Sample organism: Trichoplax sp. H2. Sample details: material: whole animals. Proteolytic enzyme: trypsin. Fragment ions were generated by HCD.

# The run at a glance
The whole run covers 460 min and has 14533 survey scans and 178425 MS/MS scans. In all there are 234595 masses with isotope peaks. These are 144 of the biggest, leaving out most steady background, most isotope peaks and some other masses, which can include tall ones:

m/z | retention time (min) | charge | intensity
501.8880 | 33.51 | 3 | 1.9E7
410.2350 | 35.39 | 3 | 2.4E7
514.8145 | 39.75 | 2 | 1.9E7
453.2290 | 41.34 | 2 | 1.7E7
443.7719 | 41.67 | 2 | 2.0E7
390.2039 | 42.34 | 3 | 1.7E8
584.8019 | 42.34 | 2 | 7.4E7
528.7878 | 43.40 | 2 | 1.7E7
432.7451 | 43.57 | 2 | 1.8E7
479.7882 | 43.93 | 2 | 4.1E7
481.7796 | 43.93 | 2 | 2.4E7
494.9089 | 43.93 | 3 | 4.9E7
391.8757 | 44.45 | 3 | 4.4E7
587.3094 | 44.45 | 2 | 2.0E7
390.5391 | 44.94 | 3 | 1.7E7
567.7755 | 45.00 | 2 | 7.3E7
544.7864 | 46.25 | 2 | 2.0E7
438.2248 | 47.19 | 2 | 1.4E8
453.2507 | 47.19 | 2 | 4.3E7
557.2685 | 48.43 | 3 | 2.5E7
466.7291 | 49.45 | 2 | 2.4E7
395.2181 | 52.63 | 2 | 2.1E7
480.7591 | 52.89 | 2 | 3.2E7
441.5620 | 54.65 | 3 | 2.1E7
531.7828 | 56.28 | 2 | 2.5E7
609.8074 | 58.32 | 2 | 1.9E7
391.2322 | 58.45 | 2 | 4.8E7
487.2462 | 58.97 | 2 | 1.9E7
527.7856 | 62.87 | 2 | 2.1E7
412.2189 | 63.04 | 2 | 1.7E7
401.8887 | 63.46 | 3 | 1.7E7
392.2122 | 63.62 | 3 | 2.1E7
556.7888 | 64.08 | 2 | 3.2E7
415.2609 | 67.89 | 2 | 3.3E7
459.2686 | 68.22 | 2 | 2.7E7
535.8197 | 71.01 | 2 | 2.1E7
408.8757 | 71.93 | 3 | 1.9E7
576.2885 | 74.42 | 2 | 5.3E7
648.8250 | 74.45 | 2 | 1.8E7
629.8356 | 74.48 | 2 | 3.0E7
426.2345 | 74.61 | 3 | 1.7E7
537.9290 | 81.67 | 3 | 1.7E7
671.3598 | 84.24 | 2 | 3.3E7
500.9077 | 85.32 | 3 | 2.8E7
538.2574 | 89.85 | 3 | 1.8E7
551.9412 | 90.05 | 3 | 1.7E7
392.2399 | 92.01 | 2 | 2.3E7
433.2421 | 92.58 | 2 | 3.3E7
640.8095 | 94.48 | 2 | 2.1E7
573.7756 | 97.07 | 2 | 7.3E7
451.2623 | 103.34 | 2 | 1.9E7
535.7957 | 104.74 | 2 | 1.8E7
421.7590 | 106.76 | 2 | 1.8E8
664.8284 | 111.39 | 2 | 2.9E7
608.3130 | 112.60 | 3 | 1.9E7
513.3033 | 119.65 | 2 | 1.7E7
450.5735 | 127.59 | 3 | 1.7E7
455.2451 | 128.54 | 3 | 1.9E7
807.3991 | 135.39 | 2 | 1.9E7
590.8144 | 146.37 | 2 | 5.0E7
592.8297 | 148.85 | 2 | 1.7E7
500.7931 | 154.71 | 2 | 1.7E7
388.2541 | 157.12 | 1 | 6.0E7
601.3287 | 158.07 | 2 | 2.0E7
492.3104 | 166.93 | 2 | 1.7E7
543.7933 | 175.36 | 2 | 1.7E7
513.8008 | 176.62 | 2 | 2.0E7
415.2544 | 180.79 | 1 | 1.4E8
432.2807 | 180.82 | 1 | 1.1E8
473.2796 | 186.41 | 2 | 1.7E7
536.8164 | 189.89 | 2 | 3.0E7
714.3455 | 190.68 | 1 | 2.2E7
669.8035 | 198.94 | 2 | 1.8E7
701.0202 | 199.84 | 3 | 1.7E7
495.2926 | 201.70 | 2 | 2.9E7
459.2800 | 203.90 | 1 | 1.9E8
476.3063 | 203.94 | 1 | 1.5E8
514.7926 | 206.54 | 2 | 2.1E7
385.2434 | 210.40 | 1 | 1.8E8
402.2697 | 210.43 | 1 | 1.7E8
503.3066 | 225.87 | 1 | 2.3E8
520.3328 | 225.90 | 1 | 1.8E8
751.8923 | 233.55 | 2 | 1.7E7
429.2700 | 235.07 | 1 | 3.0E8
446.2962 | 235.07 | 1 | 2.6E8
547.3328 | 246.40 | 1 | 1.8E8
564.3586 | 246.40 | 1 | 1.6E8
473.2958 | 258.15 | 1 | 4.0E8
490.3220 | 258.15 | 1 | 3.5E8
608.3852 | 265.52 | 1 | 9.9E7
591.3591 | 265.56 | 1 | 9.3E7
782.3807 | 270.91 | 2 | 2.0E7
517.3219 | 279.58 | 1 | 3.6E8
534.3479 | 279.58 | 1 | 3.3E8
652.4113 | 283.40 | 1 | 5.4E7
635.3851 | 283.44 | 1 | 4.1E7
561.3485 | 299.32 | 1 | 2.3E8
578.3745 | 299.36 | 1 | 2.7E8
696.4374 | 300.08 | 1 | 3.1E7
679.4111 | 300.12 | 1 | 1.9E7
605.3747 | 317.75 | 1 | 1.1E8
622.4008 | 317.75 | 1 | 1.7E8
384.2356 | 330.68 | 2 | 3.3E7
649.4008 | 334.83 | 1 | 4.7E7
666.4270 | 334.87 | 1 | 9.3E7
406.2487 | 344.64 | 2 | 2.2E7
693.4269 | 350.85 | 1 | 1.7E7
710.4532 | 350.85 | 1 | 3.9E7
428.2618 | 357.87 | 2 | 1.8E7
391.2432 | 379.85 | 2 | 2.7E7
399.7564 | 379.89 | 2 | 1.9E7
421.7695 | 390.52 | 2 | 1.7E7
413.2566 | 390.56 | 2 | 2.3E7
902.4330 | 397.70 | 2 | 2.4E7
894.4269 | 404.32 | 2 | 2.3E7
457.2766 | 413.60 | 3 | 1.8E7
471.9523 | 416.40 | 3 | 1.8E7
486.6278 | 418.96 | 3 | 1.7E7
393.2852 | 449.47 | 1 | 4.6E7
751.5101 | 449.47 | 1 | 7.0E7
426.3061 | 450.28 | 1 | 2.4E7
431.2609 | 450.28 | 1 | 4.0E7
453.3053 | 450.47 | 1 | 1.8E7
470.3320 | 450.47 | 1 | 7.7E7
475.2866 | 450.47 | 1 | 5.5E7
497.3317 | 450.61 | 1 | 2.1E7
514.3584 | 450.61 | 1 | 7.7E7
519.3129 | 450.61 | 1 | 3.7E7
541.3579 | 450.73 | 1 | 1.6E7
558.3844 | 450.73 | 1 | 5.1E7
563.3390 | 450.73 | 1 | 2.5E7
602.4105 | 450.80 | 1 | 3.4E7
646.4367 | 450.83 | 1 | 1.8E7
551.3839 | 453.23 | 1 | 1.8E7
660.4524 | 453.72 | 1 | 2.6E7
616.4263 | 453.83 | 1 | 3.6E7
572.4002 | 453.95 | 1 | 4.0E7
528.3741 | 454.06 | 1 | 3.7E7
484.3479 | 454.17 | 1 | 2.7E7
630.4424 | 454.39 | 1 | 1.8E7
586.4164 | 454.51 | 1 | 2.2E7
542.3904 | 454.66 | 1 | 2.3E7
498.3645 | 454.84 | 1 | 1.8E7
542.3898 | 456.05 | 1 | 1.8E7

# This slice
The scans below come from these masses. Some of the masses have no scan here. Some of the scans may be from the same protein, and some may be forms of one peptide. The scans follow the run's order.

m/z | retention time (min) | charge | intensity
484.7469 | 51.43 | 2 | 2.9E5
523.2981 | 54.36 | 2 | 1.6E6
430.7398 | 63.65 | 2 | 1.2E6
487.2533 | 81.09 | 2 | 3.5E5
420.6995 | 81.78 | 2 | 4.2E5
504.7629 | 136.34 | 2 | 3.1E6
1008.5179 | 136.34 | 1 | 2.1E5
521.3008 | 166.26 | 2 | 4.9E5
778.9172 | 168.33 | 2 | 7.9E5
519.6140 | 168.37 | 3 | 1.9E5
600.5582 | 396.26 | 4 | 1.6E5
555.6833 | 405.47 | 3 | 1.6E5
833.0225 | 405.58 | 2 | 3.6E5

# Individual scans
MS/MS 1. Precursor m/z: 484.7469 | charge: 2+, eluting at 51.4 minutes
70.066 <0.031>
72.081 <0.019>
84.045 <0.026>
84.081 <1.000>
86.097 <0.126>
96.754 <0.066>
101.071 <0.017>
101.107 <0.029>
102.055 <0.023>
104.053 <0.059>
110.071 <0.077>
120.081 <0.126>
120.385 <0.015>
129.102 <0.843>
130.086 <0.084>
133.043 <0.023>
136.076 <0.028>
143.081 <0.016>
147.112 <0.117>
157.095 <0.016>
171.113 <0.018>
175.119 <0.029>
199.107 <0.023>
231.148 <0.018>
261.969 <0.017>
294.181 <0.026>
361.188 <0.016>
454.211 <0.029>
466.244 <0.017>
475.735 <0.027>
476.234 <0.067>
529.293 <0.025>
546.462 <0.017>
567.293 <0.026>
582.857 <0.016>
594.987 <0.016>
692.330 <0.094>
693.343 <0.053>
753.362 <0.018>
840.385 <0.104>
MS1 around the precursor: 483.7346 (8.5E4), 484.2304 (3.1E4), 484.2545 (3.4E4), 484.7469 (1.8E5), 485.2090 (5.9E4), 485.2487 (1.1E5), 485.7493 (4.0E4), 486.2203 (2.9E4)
Leading candidate: KSGELC[Carbamidomethyl]FK
Chance of being right: 99%
Identified fragments:
70.066 <0.031> ?
72.081 <0.019> ?
84.045 <0.026> imm(E-H2O)
84.081 <1.000> imm(K-NH3)
86.097 <0.126> imm(L/I)
96.754 <0.066> ?
101.071 <0.017> ?
101.107 <0.029> a1
102.055 <0.023> imm(E)
104.053 <0.059> ?
110.071 <0.077> ?
120.081 <0.126> imm(F)
120.385 <0.015> ?
129.102 <0.843> y1-H2O
130.086 <0.084> y1-NH3
133.043 <0.023> imm(C(cam))
136.076 <0.028> ?
143.081 <0.016> ?
147.112 <0.117> y1
157.095 <0.016> ?
171.113 <0.018> ?
175.119 <0.029> ?
199.107 <0.023> b2-NH3
231.148 <0.018> ?
261.969 <0.017> ?
294.181 <0.026> y2
361.188 <0.016> ?
454.211 <0.029> y3
466.244 <0.017> ?
475.735 <0.027> prec-H2O 2+
476.234 <0.067> prec-NH3 2+
529.293 <0.025> ?
546.462 <0.017> ?
567.293 <0.026> y4
582.857 <0.016> ?
594.987 <0.016> ?
692.330 <0.094> ?
693.343 <0.053> ?
753.362 <0.018> y6
840.385 <0.104> y7

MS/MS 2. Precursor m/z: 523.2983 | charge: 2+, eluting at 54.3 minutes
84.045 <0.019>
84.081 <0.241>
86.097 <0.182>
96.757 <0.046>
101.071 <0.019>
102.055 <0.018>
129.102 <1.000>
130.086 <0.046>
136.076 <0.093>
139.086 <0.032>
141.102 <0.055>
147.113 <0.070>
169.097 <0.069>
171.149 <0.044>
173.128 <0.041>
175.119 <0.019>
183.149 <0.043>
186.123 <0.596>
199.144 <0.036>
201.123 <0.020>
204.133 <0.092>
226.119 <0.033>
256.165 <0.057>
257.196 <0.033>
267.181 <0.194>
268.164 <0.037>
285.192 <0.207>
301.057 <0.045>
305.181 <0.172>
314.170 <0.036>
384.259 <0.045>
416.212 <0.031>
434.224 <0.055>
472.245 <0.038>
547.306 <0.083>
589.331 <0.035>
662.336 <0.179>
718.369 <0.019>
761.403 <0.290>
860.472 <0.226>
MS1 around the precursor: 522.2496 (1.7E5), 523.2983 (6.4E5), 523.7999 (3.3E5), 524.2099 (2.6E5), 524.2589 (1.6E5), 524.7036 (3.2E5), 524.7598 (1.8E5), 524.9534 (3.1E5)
Leading candidate: GKVVDIETGK
Chance of being right: 99%
Identified fragments:
84.045 <0.019> imm(E-H2O)
84.081 <0.241> imm(K-NH3)
86.097 <0.182> imm(L/I)
96.757 <0.046> ?
101.071 <0.019> ?
102.055 <0.018> imm(E)
129.102 <1.000> y1-H2O
130.086 <0.046> y1-NH3
136.076 <0.093> ?
139.086 <0.032> ?
141.102 <0.055> ?
147.113 <0.070> y1
169.097 <0.069> b2-NH3
171.149 <0.044> internal-VV-CO
173.128 <0.041> ?
175.119 <0.019> ?
183.149 <0.043> ?
186.123 <0.596> b2
199.144 <0.036> internal-VV
201.123 <0.020> ?
204.133 <0.092> y2
226.119 <0.033> ?
256.165 <0.057> ?
257.196 <0.033> a3
267.181 <0.194> b3-H2O
268.164 <0.037> b3-NH3
285.192 <0.207> b3
301.057 <0.045> ?
305.181 <0.172> y3
314.170 <0.036> internal-VVD
384.259 <0.045> b4
416.212 <0.031> y4-H2O
434.224 <0.055> y4
472.245 <0.038> ?
547.306 <0.083> y5
589.331 <0.035> ?
662.336 <0.179> y6
718.369 <0.019> ?
761.403 <0.290> y7
860.472 <0.226> y8

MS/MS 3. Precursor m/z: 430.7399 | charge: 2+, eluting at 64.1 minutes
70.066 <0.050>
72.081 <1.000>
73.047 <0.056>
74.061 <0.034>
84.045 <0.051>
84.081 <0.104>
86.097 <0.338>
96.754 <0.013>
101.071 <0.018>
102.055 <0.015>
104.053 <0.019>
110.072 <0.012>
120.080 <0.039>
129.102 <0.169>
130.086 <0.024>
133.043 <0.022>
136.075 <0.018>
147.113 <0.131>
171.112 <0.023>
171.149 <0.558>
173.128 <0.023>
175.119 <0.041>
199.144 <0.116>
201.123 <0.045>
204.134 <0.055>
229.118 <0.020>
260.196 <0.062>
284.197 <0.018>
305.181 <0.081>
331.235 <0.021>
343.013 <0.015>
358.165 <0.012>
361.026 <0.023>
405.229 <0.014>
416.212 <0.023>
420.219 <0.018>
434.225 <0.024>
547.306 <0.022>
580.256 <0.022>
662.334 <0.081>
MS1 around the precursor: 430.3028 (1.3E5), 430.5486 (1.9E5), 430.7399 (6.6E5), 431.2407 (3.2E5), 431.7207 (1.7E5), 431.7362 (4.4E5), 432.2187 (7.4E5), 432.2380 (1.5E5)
Compared with scan 2, this peptide measures about 185.12 Da lighter. The peaks in common include scan 2's y1, y2, y3, y4, y5 and y6. Moved by the same mass: that scan's b4 to 199.144 (b2 here).
Leading candidate: VVDIETGK
Chance of being right: 99%
Identified fragments:
70.066 <0.050> ?
72.081 <1.000> imm(V)
73.047 <0.056> ?
74.061 <0.034> imm(T)
84.045 <0.051> imm(E-H2O)
84.081 <0.104> imm(K-NH3)
86.097 <0.338> imm(L/I)
96.754 <0.013> ?
101.071 <0.018> ?
102.055 <0.015> imm(E)
104.053 <0.019> ?
110.072 <0.012> ?
120.080 <0.039> ?
129.102 <0.169> y1-H2O
130.086 <0.024> y1-NH3
133.043 <0.022> ?
136.075 <0.018> ?
147.113 <0.131> y1
171.112 <0.023> ?
171.149 <0.558> a2
173.128 <0.023> ?
175.119 <0.041> ?
199.144 <0.116> b2
201.123 <0.045> internal-DI-CO
204.134 <0.055> y2
229.118 <0.020> internal-DI
260.196 <0.062> ?
284.197 <0.018> ?
305.181 <0.081> y3
331.235 <0.021> ?
343.013 <0.015> ?
358.165 <0.012> ?
361.026 <0.023> ?
405.229 <0.014> ?
416.212 <0.023> y4-H2O
420.219 <0.018> ?
434.225 <0.024> y4
547.306 <0.022> y5
580.256 <0.022> ?
662.334 <0.081> y6

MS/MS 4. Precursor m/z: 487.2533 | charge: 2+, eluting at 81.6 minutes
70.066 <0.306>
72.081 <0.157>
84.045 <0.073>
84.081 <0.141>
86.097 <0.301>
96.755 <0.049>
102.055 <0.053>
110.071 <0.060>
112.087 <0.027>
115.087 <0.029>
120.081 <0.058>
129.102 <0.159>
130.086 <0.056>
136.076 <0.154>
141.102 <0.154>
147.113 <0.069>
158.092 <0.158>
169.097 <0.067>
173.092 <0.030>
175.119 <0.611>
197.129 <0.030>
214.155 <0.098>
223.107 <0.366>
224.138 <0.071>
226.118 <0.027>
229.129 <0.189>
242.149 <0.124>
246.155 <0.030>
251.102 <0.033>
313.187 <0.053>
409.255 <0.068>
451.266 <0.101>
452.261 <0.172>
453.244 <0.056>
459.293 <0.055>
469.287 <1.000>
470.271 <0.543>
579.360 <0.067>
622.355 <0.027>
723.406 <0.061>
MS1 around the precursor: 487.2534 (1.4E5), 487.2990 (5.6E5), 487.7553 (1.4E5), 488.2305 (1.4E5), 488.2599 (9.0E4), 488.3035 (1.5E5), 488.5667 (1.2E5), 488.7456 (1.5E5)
Leading candidate: SYTYAQIK
Chance of being right: 95%
Identified fragments:
70.066 <0.306> ?
72.081 <0.157> ?
84.045 <0.073> imm(Q-NH3)
84.081 <0.141> imm(K-NH3)
86.097 <0.301> imm(L/I)
96.755 <0.049> ?
102.055 <0.053> ?
110.071 <0.060> ?
112.087 <0.027> ?
115.087 <0.029> ?
120.081 <0.058> ?
129.102 <0.159> y1-H2O
130.086 <0.056> y1-NH3
136.076 <0.154> imm(Y)
141.102 <0.154> ?
147.113 <0.069> y1
158.092 <0.158> ?
169.097 <0.067> ?
173.092 <0.030> ?
175.119 <0.611> ?
197.129 <0.030> ?
214.155 <0.098> ?
223.107 <0.366> a2
224.138 <0.071> ?
226.118 <0.027> ?
229.129 <0.189> ?
242.149 <0.124> ?
246.155 <0.030> ?
251.102 <0.033> b2
313.187 <0.053> ?
409.255 <0.068> ?
451.266 <0.101> ?
452.261 <0.172> ?
453.244 <0.056> ?
459.293 <0.055> y4
469.287 <1.000> ?
470.271 <0.543> ?
579.360 <0.067> ?
622.355 <0.027> y5
723.406 <0.061> y6

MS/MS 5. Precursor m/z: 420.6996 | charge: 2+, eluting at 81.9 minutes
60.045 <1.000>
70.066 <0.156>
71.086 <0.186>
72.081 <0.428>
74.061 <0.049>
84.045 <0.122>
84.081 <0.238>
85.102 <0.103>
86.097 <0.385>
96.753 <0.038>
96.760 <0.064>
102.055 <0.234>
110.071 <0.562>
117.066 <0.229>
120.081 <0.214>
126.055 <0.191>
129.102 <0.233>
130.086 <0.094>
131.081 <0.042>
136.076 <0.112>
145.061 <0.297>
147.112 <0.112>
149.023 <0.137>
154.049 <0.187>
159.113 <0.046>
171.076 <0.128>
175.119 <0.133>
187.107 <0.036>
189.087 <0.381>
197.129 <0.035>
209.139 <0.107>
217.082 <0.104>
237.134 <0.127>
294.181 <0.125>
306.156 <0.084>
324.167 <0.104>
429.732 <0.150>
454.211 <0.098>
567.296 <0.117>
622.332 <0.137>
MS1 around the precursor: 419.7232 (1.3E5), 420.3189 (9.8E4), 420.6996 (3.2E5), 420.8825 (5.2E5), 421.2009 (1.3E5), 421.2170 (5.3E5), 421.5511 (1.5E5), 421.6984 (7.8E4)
Compared with scan 1, the neutral mass is about 128.09 Da lighter. Recurring here: scan 1's y1, y2, y3 and y4.
Leading candidate: SGELC[Carbamidomethyl]FK
Chance of being right: 99%
Identified fragments:
60.045 <1.000> a1
70.066 <0.156> ?
71.086 <0.186> ?
72.081 <0.428> ?
74.061 <0.049> ?
84.045 <0.122> imm(E-H2O)
84.081 <0.238> imm(K-NH3)
85.102 <0.103> ?
86.097 <0.385> imm(L/I)
96.753 <0.038> ?
96.760 <0.064> ?
102.055 <0.234> imm(E)
110.071 <0.562> ?
117.066 <0.229> a2
120.081 <0.214> imm(F)
126.055 <0.191> ?
129.102 <0.233> y1-H2O
130.086 <0.094> y1-NH3
131.081 <0.042> ?
136.076 <0.112> ?
145.061 <0.297> b2
147.112 <0.112> y1
149.023 <0.137> ?
154.049 <0.187> ?
159.113 <0.046> ?
171.076 <0.128> ?
175.119 <0.133> ?
187.107 <0.036> ?
189.087 <0.381> ?
197.129 <0.035> ?
209.139 <0.107> ?
217.082 <0.104> ?
237.134 <0.127> ?
294.181 <0.125> y2
306.156 <0.084> ?
324.167 <0.104> ?
429.732 <0.150> ?
454.211 <0.098> y3
567.296 <0.117> y4
622.332 <0.137> ?

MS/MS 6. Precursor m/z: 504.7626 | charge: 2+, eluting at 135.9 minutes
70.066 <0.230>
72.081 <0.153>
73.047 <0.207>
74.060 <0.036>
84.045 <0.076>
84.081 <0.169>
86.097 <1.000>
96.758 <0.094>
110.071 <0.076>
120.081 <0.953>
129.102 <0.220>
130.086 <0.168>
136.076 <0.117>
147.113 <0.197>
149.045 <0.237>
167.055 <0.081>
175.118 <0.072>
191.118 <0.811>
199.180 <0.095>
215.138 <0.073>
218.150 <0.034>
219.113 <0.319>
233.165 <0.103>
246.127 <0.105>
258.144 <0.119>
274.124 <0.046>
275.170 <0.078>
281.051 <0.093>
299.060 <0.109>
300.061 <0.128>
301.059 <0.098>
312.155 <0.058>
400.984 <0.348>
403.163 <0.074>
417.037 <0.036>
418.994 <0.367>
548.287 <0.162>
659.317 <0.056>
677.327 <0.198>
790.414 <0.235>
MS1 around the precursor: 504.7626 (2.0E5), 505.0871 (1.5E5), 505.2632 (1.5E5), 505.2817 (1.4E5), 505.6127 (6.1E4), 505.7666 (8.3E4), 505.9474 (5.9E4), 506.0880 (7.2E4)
Leading candidate: AFLEC[Carbamidomethyl]IQK
Chance of being right: 99%
Identified fragments:
70.066 <0.230> ?
72.081 <0.153> ?
73.047 <0.207> ?
74.060 <0.036> ?
84.045 <0.076> imm(E-H2O)
84.081 <0.169> imm(K-NH3)
86.097 <1.000> imm(L/I)
96.758 <0.094> ?
110.071 <0.076> ?
120.081 <0.953> imm(F)
129.102 <0.220> y1-H2O
130.086 <0.168> y1-NH3
136.076 <0.117> ?
147.113 <0.197> y1
149.045 <0.237> ?
167.055 <0.081> ?
175.118 <0.072> ?
191.118 <0.811> a2
199.180 <0.095> ?
215.138 <0.073> ?
218.150 <0.034> ?
219.113 <0.319> b2
233.165 <0.103> ?
246.127 <0.105> internal-C[Carbamidomethyl]I-CO
258.144 <0.119> y2-NH3
274.124 <0.046> internal-C[Carbamidomethyl]I
275.170 <0.078> y2
281.051 <0.093> ?
299.060 <0.109> ?
300.061 <0.128> ?
301.059 <0.098> ?
312.155 <0.058> ?
400.984 <0.348> ?
403.163 <0.074> internal-LEC[Carbamidomethyl]
417.037 <0.036> ?
418.994 <0.367> ?
548.287 <0.162> y4
659.317 <0.056> y5-H2O
677.327 <0.198> y5
790.414 <0.235> y6

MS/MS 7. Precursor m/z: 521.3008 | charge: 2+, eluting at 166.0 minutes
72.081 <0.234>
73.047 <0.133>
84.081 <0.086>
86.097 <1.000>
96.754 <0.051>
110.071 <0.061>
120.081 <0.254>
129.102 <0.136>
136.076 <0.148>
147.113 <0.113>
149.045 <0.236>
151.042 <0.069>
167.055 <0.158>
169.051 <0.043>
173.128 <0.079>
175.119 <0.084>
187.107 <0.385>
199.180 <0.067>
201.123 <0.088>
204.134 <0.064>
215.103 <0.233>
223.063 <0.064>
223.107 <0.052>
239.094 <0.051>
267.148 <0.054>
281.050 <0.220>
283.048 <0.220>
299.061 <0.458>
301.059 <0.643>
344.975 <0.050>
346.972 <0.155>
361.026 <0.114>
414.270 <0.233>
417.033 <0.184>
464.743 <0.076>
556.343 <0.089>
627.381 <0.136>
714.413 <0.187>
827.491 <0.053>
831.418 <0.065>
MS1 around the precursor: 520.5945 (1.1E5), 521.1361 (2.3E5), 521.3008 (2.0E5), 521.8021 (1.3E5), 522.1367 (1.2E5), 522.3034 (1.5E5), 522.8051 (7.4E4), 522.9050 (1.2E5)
Leading candidate: DVISAAAPLGK
Chance of being right: 99%
Identified fragments:
72.081 <0.234> imm(V)
73.047 <0.133> ?
84.081 <0.086> imm(K-NH3)
86.097 <1.000> imm(L/I)
96.754 <0.051> ?
110.071 <0.061> ?
120.081 <0.254> ?
129.102 <0.136> y1-H2O
136.076 <0.148> ?
147.113 <0.113> y1
149.045 <0.236> ?
151.042 <0.069> ?
167.055 <0.158> ?
169.051 <0.043> ?
173.128 <0.079> ?
175.119 <0.084> ?
187.107 <0.385> a2
199.180 <0.067> ?
201.123 <0.088> ?
204.134 <0.064> y2
215.103 <0.233> b2
223.063 <0.064> ?
223.107 <0.052> ?
239.094 <0.051> ?
267.148 <0.054> ?
281.050 <0.220> ?
283.048 <0.220> ?
299.061 <0.458> ?
301.059 <0.643> ?
344.975 <0.050> ?
346.972 <0.155> ?
361.026 <0.114> ?
414.270 <0.233> y4
417.033 <0.184> ?
464.743 <0.076> ?
556.343 <0.089> y6
627.381 <0.136> y7
714.413 <0.187> y8
827.491 <0.053> y9
831.418 <0.065> ?

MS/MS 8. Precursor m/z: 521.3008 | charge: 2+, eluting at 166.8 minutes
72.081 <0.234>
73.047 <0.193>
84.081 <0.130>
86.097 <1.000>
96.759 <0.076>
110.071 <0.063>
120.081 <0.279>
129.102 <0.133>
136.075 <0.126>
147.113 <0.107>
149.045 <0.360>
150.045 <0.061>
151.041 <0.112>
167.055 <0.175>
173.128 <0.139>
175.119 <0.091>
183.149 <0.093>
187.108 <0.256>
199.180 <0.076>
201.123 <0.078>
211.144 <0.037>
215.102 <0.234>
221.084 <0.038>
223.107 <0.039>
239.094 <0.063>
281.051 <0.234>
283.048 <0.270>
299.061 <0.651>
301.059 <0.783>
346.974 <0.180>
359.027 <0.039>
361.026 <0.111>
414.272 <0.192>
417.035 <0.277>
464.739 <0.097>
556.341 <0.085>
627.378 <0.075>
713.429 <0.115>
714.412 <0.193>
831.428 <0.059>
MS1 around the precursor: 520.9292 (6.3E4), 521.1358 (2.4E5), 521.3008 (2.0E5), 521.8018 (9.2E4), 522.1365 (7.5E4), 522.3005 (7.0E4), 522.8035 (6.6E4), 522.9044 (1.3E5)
Same precursor as scan 7. Shared peaks include scan 7's b2, y1, y4, y6, y7 and y8.
Leading candidate: DVISAAAPLGK
Chance of being right: 99%
Identified fragments:
72.081 <0.234> imm(V)
73.047 <0.193> ?
84.081 <0.130> imm(K-NH3)
86.097 <1.000> imm(L/I)
96.759 <0.076> ?
110.071 <0.063> ?
120.081 <0.279> ?
129.102 <0.133> y1-H2O
136.075 <0.126> ?
147.113 <0.107> y1
149.045 <0.360> ?
150.045 <0.061> ?
151.041 <0.112> ?
167.055 <0.175> ?
173.128 <0.139> ?
175.119 <0.091> ?
183.149 <0.093> ?
187.108 <0.256> a2
199.180 <0.076> ?
201.123 <0.078> ?
211.144 <0.037> ?
215.102 <0.234> b2
221.084 <0.038> ?
223.107 <0.039> ?
239.094 <0.063> ?
281.051 <0.234> ?
283.048 <0.270> ?
299.061 <0.651> ?
301.059 <0.783> ?
346.974 <0.180> ?
359.027 <0.039> ?
361.026 <0.111> ?
414.272 <0.192> y4
417.035 <0.277> ?
464.739 <0.097> ?
556.341 <0.085> y6
627.378 <0.075> y7
713.429 <0.115> ?
714.412 <0.193> y8
831.428 <0.059> ?

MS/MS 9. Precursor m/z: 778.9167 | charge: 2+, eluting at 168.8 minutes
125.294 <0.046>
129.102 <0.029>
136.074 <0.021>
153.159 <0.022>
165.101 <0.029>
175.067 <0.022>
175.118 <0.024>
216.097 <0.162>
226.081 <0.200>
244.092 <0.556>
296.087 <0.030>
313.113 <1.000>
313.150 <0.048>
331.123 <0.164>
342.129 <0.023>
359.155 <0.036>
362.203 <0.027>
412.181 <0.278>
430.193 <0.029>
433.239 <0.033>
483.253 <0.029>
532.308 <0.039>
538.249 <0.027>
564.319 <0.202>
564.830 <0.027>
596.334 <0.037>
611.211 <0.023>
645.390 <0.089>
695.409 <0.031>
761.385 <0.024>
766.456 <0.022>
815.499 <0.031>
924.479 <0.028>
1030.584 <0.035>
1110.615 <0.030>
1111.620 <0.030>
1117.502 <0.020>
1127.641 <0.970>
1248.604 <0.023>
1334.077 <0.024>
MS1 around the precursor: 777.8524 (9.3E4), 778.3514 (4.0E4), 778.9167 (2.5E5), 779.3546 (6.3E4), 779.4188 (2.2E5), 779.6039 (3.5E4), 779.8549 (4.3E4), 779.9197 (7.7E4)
Leading candidate: NESVPGSAGILVANTK
Chance of being right: 99%
Identified fragments:
125.294 <0.046> ?
129.102 <0.029> y1-H2O
136.074 <0.021> ?
153.159 <0.022> ?
165.101 <0.029> ?
175.067 <0.022> ?
175.118 <0.024> ?
216.097 <0.162> a2
226.081 <0.200> b2-H2O
244.092 <0.556> b2
296.087 <0.030> ?
313.113 <1.000> b3-H2O
313.150 <0.048> internal-PGSA
331.123 <0.164> b3
342.129 <0.023> ?
359.155 <0.036> ?
362.203 <0.027> y3
412.181 <0.278> b4-H2O
430.193 <0.029> b4
433.239 <0.033> y4
483.253 <0.029> internal-PGSAGI
532.308 <0.039> y5
538.249 <0.027> ?
564.319 <0.202> y12 2+
564.830 <0.027> ?
596.334 <0.037> ?
611.211 <0.023> ?
645.390 <0.089> y6
695.409 <0.031> ?
761.385 <0.024> ?
766.456 <0.022> ?
815.499 <0.031> y8
924.479 <0.028> ?
1030.584 <0.035> y11
1110.615 <0.030> y12-NH3
1111.620 <0.030> y12-NH3 isotope
1117.502 <0.020> ?
1127.641 <0.970> y12
1248.604 <0.023> ?
1334.077 <0.024> ?

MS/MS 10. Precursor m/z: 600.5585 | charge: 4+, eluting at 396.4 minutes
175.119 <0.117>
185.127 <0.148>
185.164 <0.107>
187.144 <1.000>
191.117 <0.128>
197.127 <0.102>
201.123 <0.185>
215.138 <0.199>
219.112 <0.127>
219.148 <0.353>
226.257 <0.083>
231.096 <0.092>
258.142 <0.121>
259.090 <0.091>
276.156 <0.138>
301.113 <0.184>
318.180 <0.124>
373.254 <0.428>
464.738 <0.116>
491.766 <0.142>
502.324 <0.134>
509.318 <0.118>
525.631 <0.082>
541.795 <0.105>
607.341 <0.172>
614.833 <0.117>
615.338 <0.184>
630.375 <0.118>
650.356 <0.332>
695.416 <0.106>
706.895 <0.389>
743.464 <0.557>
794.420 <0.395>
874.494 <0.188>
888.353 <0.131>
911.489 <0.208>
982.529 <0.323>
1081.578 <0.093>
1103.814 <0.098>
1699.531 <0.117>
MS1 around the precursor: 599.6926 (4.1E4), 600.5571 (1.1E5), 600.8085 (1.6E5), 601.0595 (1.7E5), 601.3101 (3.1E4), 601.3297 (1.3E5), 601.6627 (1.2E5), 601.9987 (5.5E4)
Leading candidate: ANDVTEEEVIAFVASEVSPHKK
Chance of being right: 90%
Identified fragments:
175.119 <0.117> ?
185.127 <0.148> ?
185.164 <0.107> ?
187.144 <1.000> ?
191.117 <0.128> ?
197.127 <0.102> ?
201.123 <0.185> ?
215.138 <0.199> ?
219.112 <0.127> ?
219.148 <0.353> ?
226.257 <0.083> ?
231.096 <0.092> ?
258.142 <0.121> internal-VAS
259.090 <0.091> ?
276.156 <0.138> ?
301.113 <0.184> b3
318.180 <0.124> internal-AFV
373.254 <0.428> ?
464.738 <0.116> ?
491.766 <0.142> y9 2+
502.324 <0.134> ?
509.318 <0.118> y4
525.631 <0.082> ?
541.795 <0.105> ?
607.341 <0.172> ?
614.833 <0.117> y11 2+
615.338 <0.184> ?
630.375 <0.118> ?
650.356 <0.332> y12 2+
695.416 <0.106> y6
706.895 <0.389> y13 2+
743.464 <0.557> ?
794.420 <0.395> ?
874.494 <0.188> ?
888.353 <0.131> b8
911.489 <0.208> y8
982.529 <0.323> y9
1081.578 <0.093> ?
1103.814 <0.098> ?
1699.531 <0.117> ?

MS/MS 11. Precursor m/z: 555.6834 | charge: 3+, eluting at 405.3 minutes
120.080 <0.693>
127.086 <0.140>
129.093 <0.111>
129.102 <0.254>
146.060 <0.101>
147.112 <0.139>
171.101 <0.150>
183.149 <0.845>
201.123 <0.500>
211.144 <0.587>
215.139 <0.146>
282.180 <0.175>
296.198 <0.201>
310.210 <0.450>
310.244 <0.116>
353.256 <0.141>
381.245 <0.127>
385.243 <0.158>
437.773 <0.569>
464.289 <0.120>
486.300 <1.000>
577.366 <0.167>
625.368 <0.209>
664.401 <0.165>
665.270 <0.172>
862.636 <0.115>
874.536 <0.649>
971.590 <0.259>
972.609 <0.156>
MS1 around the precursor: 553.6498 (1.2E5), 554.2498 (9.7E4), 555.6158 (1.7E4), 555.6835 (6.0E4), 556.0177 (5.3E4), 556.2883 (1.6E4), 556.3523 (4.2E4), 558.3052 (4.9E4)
Leading candidate: ITVAPIVPPIAVFLSK
Chance of being right: 90%
Identified fragments:
120.080 <0.693> imm(F)
127.086 <0.140> ?
129.093 <0.111> ?
129.102 <0.254> y1-H2O
146.060 <0.101> ?
147.112 <0.139> y1
171.101 <0.150> ?
183.149 <0.845> internal-PI-CO
201.123 <0.500> internal-TV
211.144 <0.587> internal-PI
215.139 <0.146> b2
282.180 <0.175> internal-API
296.198 <0.201> b3-H2O
310.210 <0.450> internal-PIV
310.244 <0.116> ?
353.256 <0.141> ?
381.245 <0.127> ?
385.243 <0.158> b4
437.773 <0.569> y8 2+
464.289 <0.120> b5-H2O
486.300 <1.000> y9 2+
577.366 <0.167> b6-H2O
625.368 <0.209> internal-PPIAVF
664.401 <0.165> y6
665.270 <0.172> ?
862.636 <0.115> ?
874.536 <0.649> y8
971.590 <0.259> y9
972.609 <0.156> ?

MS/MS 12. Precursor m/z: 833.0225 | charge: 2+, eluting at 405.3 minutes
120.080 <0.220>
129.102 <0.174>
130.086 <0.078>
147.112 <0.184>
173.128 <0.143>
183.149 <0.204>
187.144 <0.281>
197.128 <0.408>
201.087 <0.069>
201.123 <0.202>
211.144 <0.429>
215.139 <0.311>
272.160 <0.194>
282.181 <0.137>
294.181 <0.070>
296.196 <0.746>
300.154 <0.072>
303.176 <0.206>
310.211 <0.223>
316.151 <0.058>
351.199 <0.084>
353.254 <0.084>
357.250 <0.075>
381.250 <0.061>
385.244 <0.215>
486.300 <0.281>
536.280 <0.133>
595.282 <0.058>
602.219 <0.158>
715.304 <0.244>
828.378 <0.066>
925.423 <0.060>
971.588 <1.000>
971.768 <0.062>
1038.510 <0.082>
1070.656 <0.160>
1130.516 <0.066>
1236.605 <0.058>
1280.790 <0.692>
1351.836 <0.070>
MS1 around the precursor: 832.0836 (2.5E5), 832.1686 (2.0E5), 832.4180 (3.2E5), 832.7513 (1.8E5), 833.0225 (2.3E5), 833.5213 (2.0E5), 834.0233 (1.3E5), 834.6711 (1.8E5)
The same neutral mass as scan 11, in a different charge state and at about the same time. Recurring here: that scan's b2, b4, y1, y9 and y9 2+.
Leading candidate: ITVAPIVPPIAVFLSK
Chance of being right: 90%
Identified fragments:
120.080 <0.220> imm(F)
129.102 <0.174> y1-H2O
130.086 <0.078> y1-NH3
147.112 <0.184> y1
173.128 <0.143> internal-TV-CO
183.149 <0.204> internal-PI-CO
187.144 <0.281> a2
197.128 <0.408> b2-H2O
201.087 <0.069> ?
201.123 <0.202> internal-TV
211.144 <0.429> internal-PI
215.139 <0.311> b2
272.160 <0.194> internal-TVA
282.181 <0.137> internal-API
294.181 <0.070> internal-VPP
296.196 <0.746> b3-H2O
300.154 <0.072> ?
303.176 <0.206> ?
310.211 <0.223> internal-PIV
316.151 <0.058> ?
351.199 <0.084> ?
353.254 <0.084> ?
357.250 <0.075> a4
381.250 <0.061> internal-VAPI
385.244 <0.215> b4
486.300 <0.281> y9 2+
536.280 <0.133> ?
595.282 <0.058> ?
602.219 <0.158> ?
715.304 <0.244> ?
828.378 <0.066> ?
925.423 <0.060> ?
971.588 <1.000> y9
971.768 <0.062> ?
1038.510 <0.082> ?
1070.656 <0.160> y10
1130.516 <0.066> ?
1236.605 <0.058> ?
1280.790 <0.692> y12
1351.836 <0.070> y13

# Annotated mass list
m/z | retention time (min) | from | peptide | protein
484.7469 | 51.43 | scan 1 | KSGELC[Carbamidomethyl]FK | Luciferin 4-monooxygenase (B3RXG4)
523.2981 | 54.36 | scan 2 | GKVVDIETGK | Luciferin 4-monooxygenase (B3RXG4)
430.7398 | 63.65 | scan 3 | VVDIETGK | Luciferin 4-monooxygenase (B3RXG4)
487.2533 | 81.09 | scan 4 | SYTYAQIK | Luciferin 4-monooxygenase (B3RXG4)
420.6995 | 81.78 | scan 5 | SGELC[Carbamidomethyl]FK | Luciferin 4-monooxygenase (B3RXG4)
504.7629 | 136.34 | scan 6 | AFLEC[Carbamidomethyl]IQK | Luciferin 4-monooxygenase (B3RXG4)
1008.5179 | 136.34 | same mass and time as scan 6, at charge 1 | AFLEC[Carbamidomethyl]IQK | Luciferin 4-monooxygenase (B3RXG4)
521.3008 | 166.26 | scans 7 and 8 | DVISAAAPLGK | Luciferin 4-monooxygenase (B3RXG4)
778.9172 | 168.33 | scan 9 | NESVPGSAGILVANTK | Luciferin 4-monooxygenase (B3RXG4)
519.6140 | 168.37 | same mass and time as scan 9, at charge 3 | NESVPGSAGILVANTK | Luciferin 4-monooxygenase (B3RXG4)
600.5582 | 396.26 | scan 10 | ANDVTEEEVIAFVASEVSPHKK | a variant or close relative of Luciferin 4-monooxygenase (B3RXG4)
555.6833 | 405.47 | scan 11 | ITVAPIVPPIAVFLSK | Luciferin 4-monooxygenase (B3RXG4)
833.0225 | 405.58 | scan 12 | ITVAPIVPPIAVFLSK | Luciferin 4-monooxygenase (B3RXG4)

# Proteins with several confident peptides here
- Scans 1, 2, 3, 4, 5, 6, 7, 8, 9, 10, 11 and 12: 10 peptides of Luciferin 4-monooxygenase (TRIADDRAFT_56199, B3RXG4, Trichoplax adhaerens) or of its close relatives.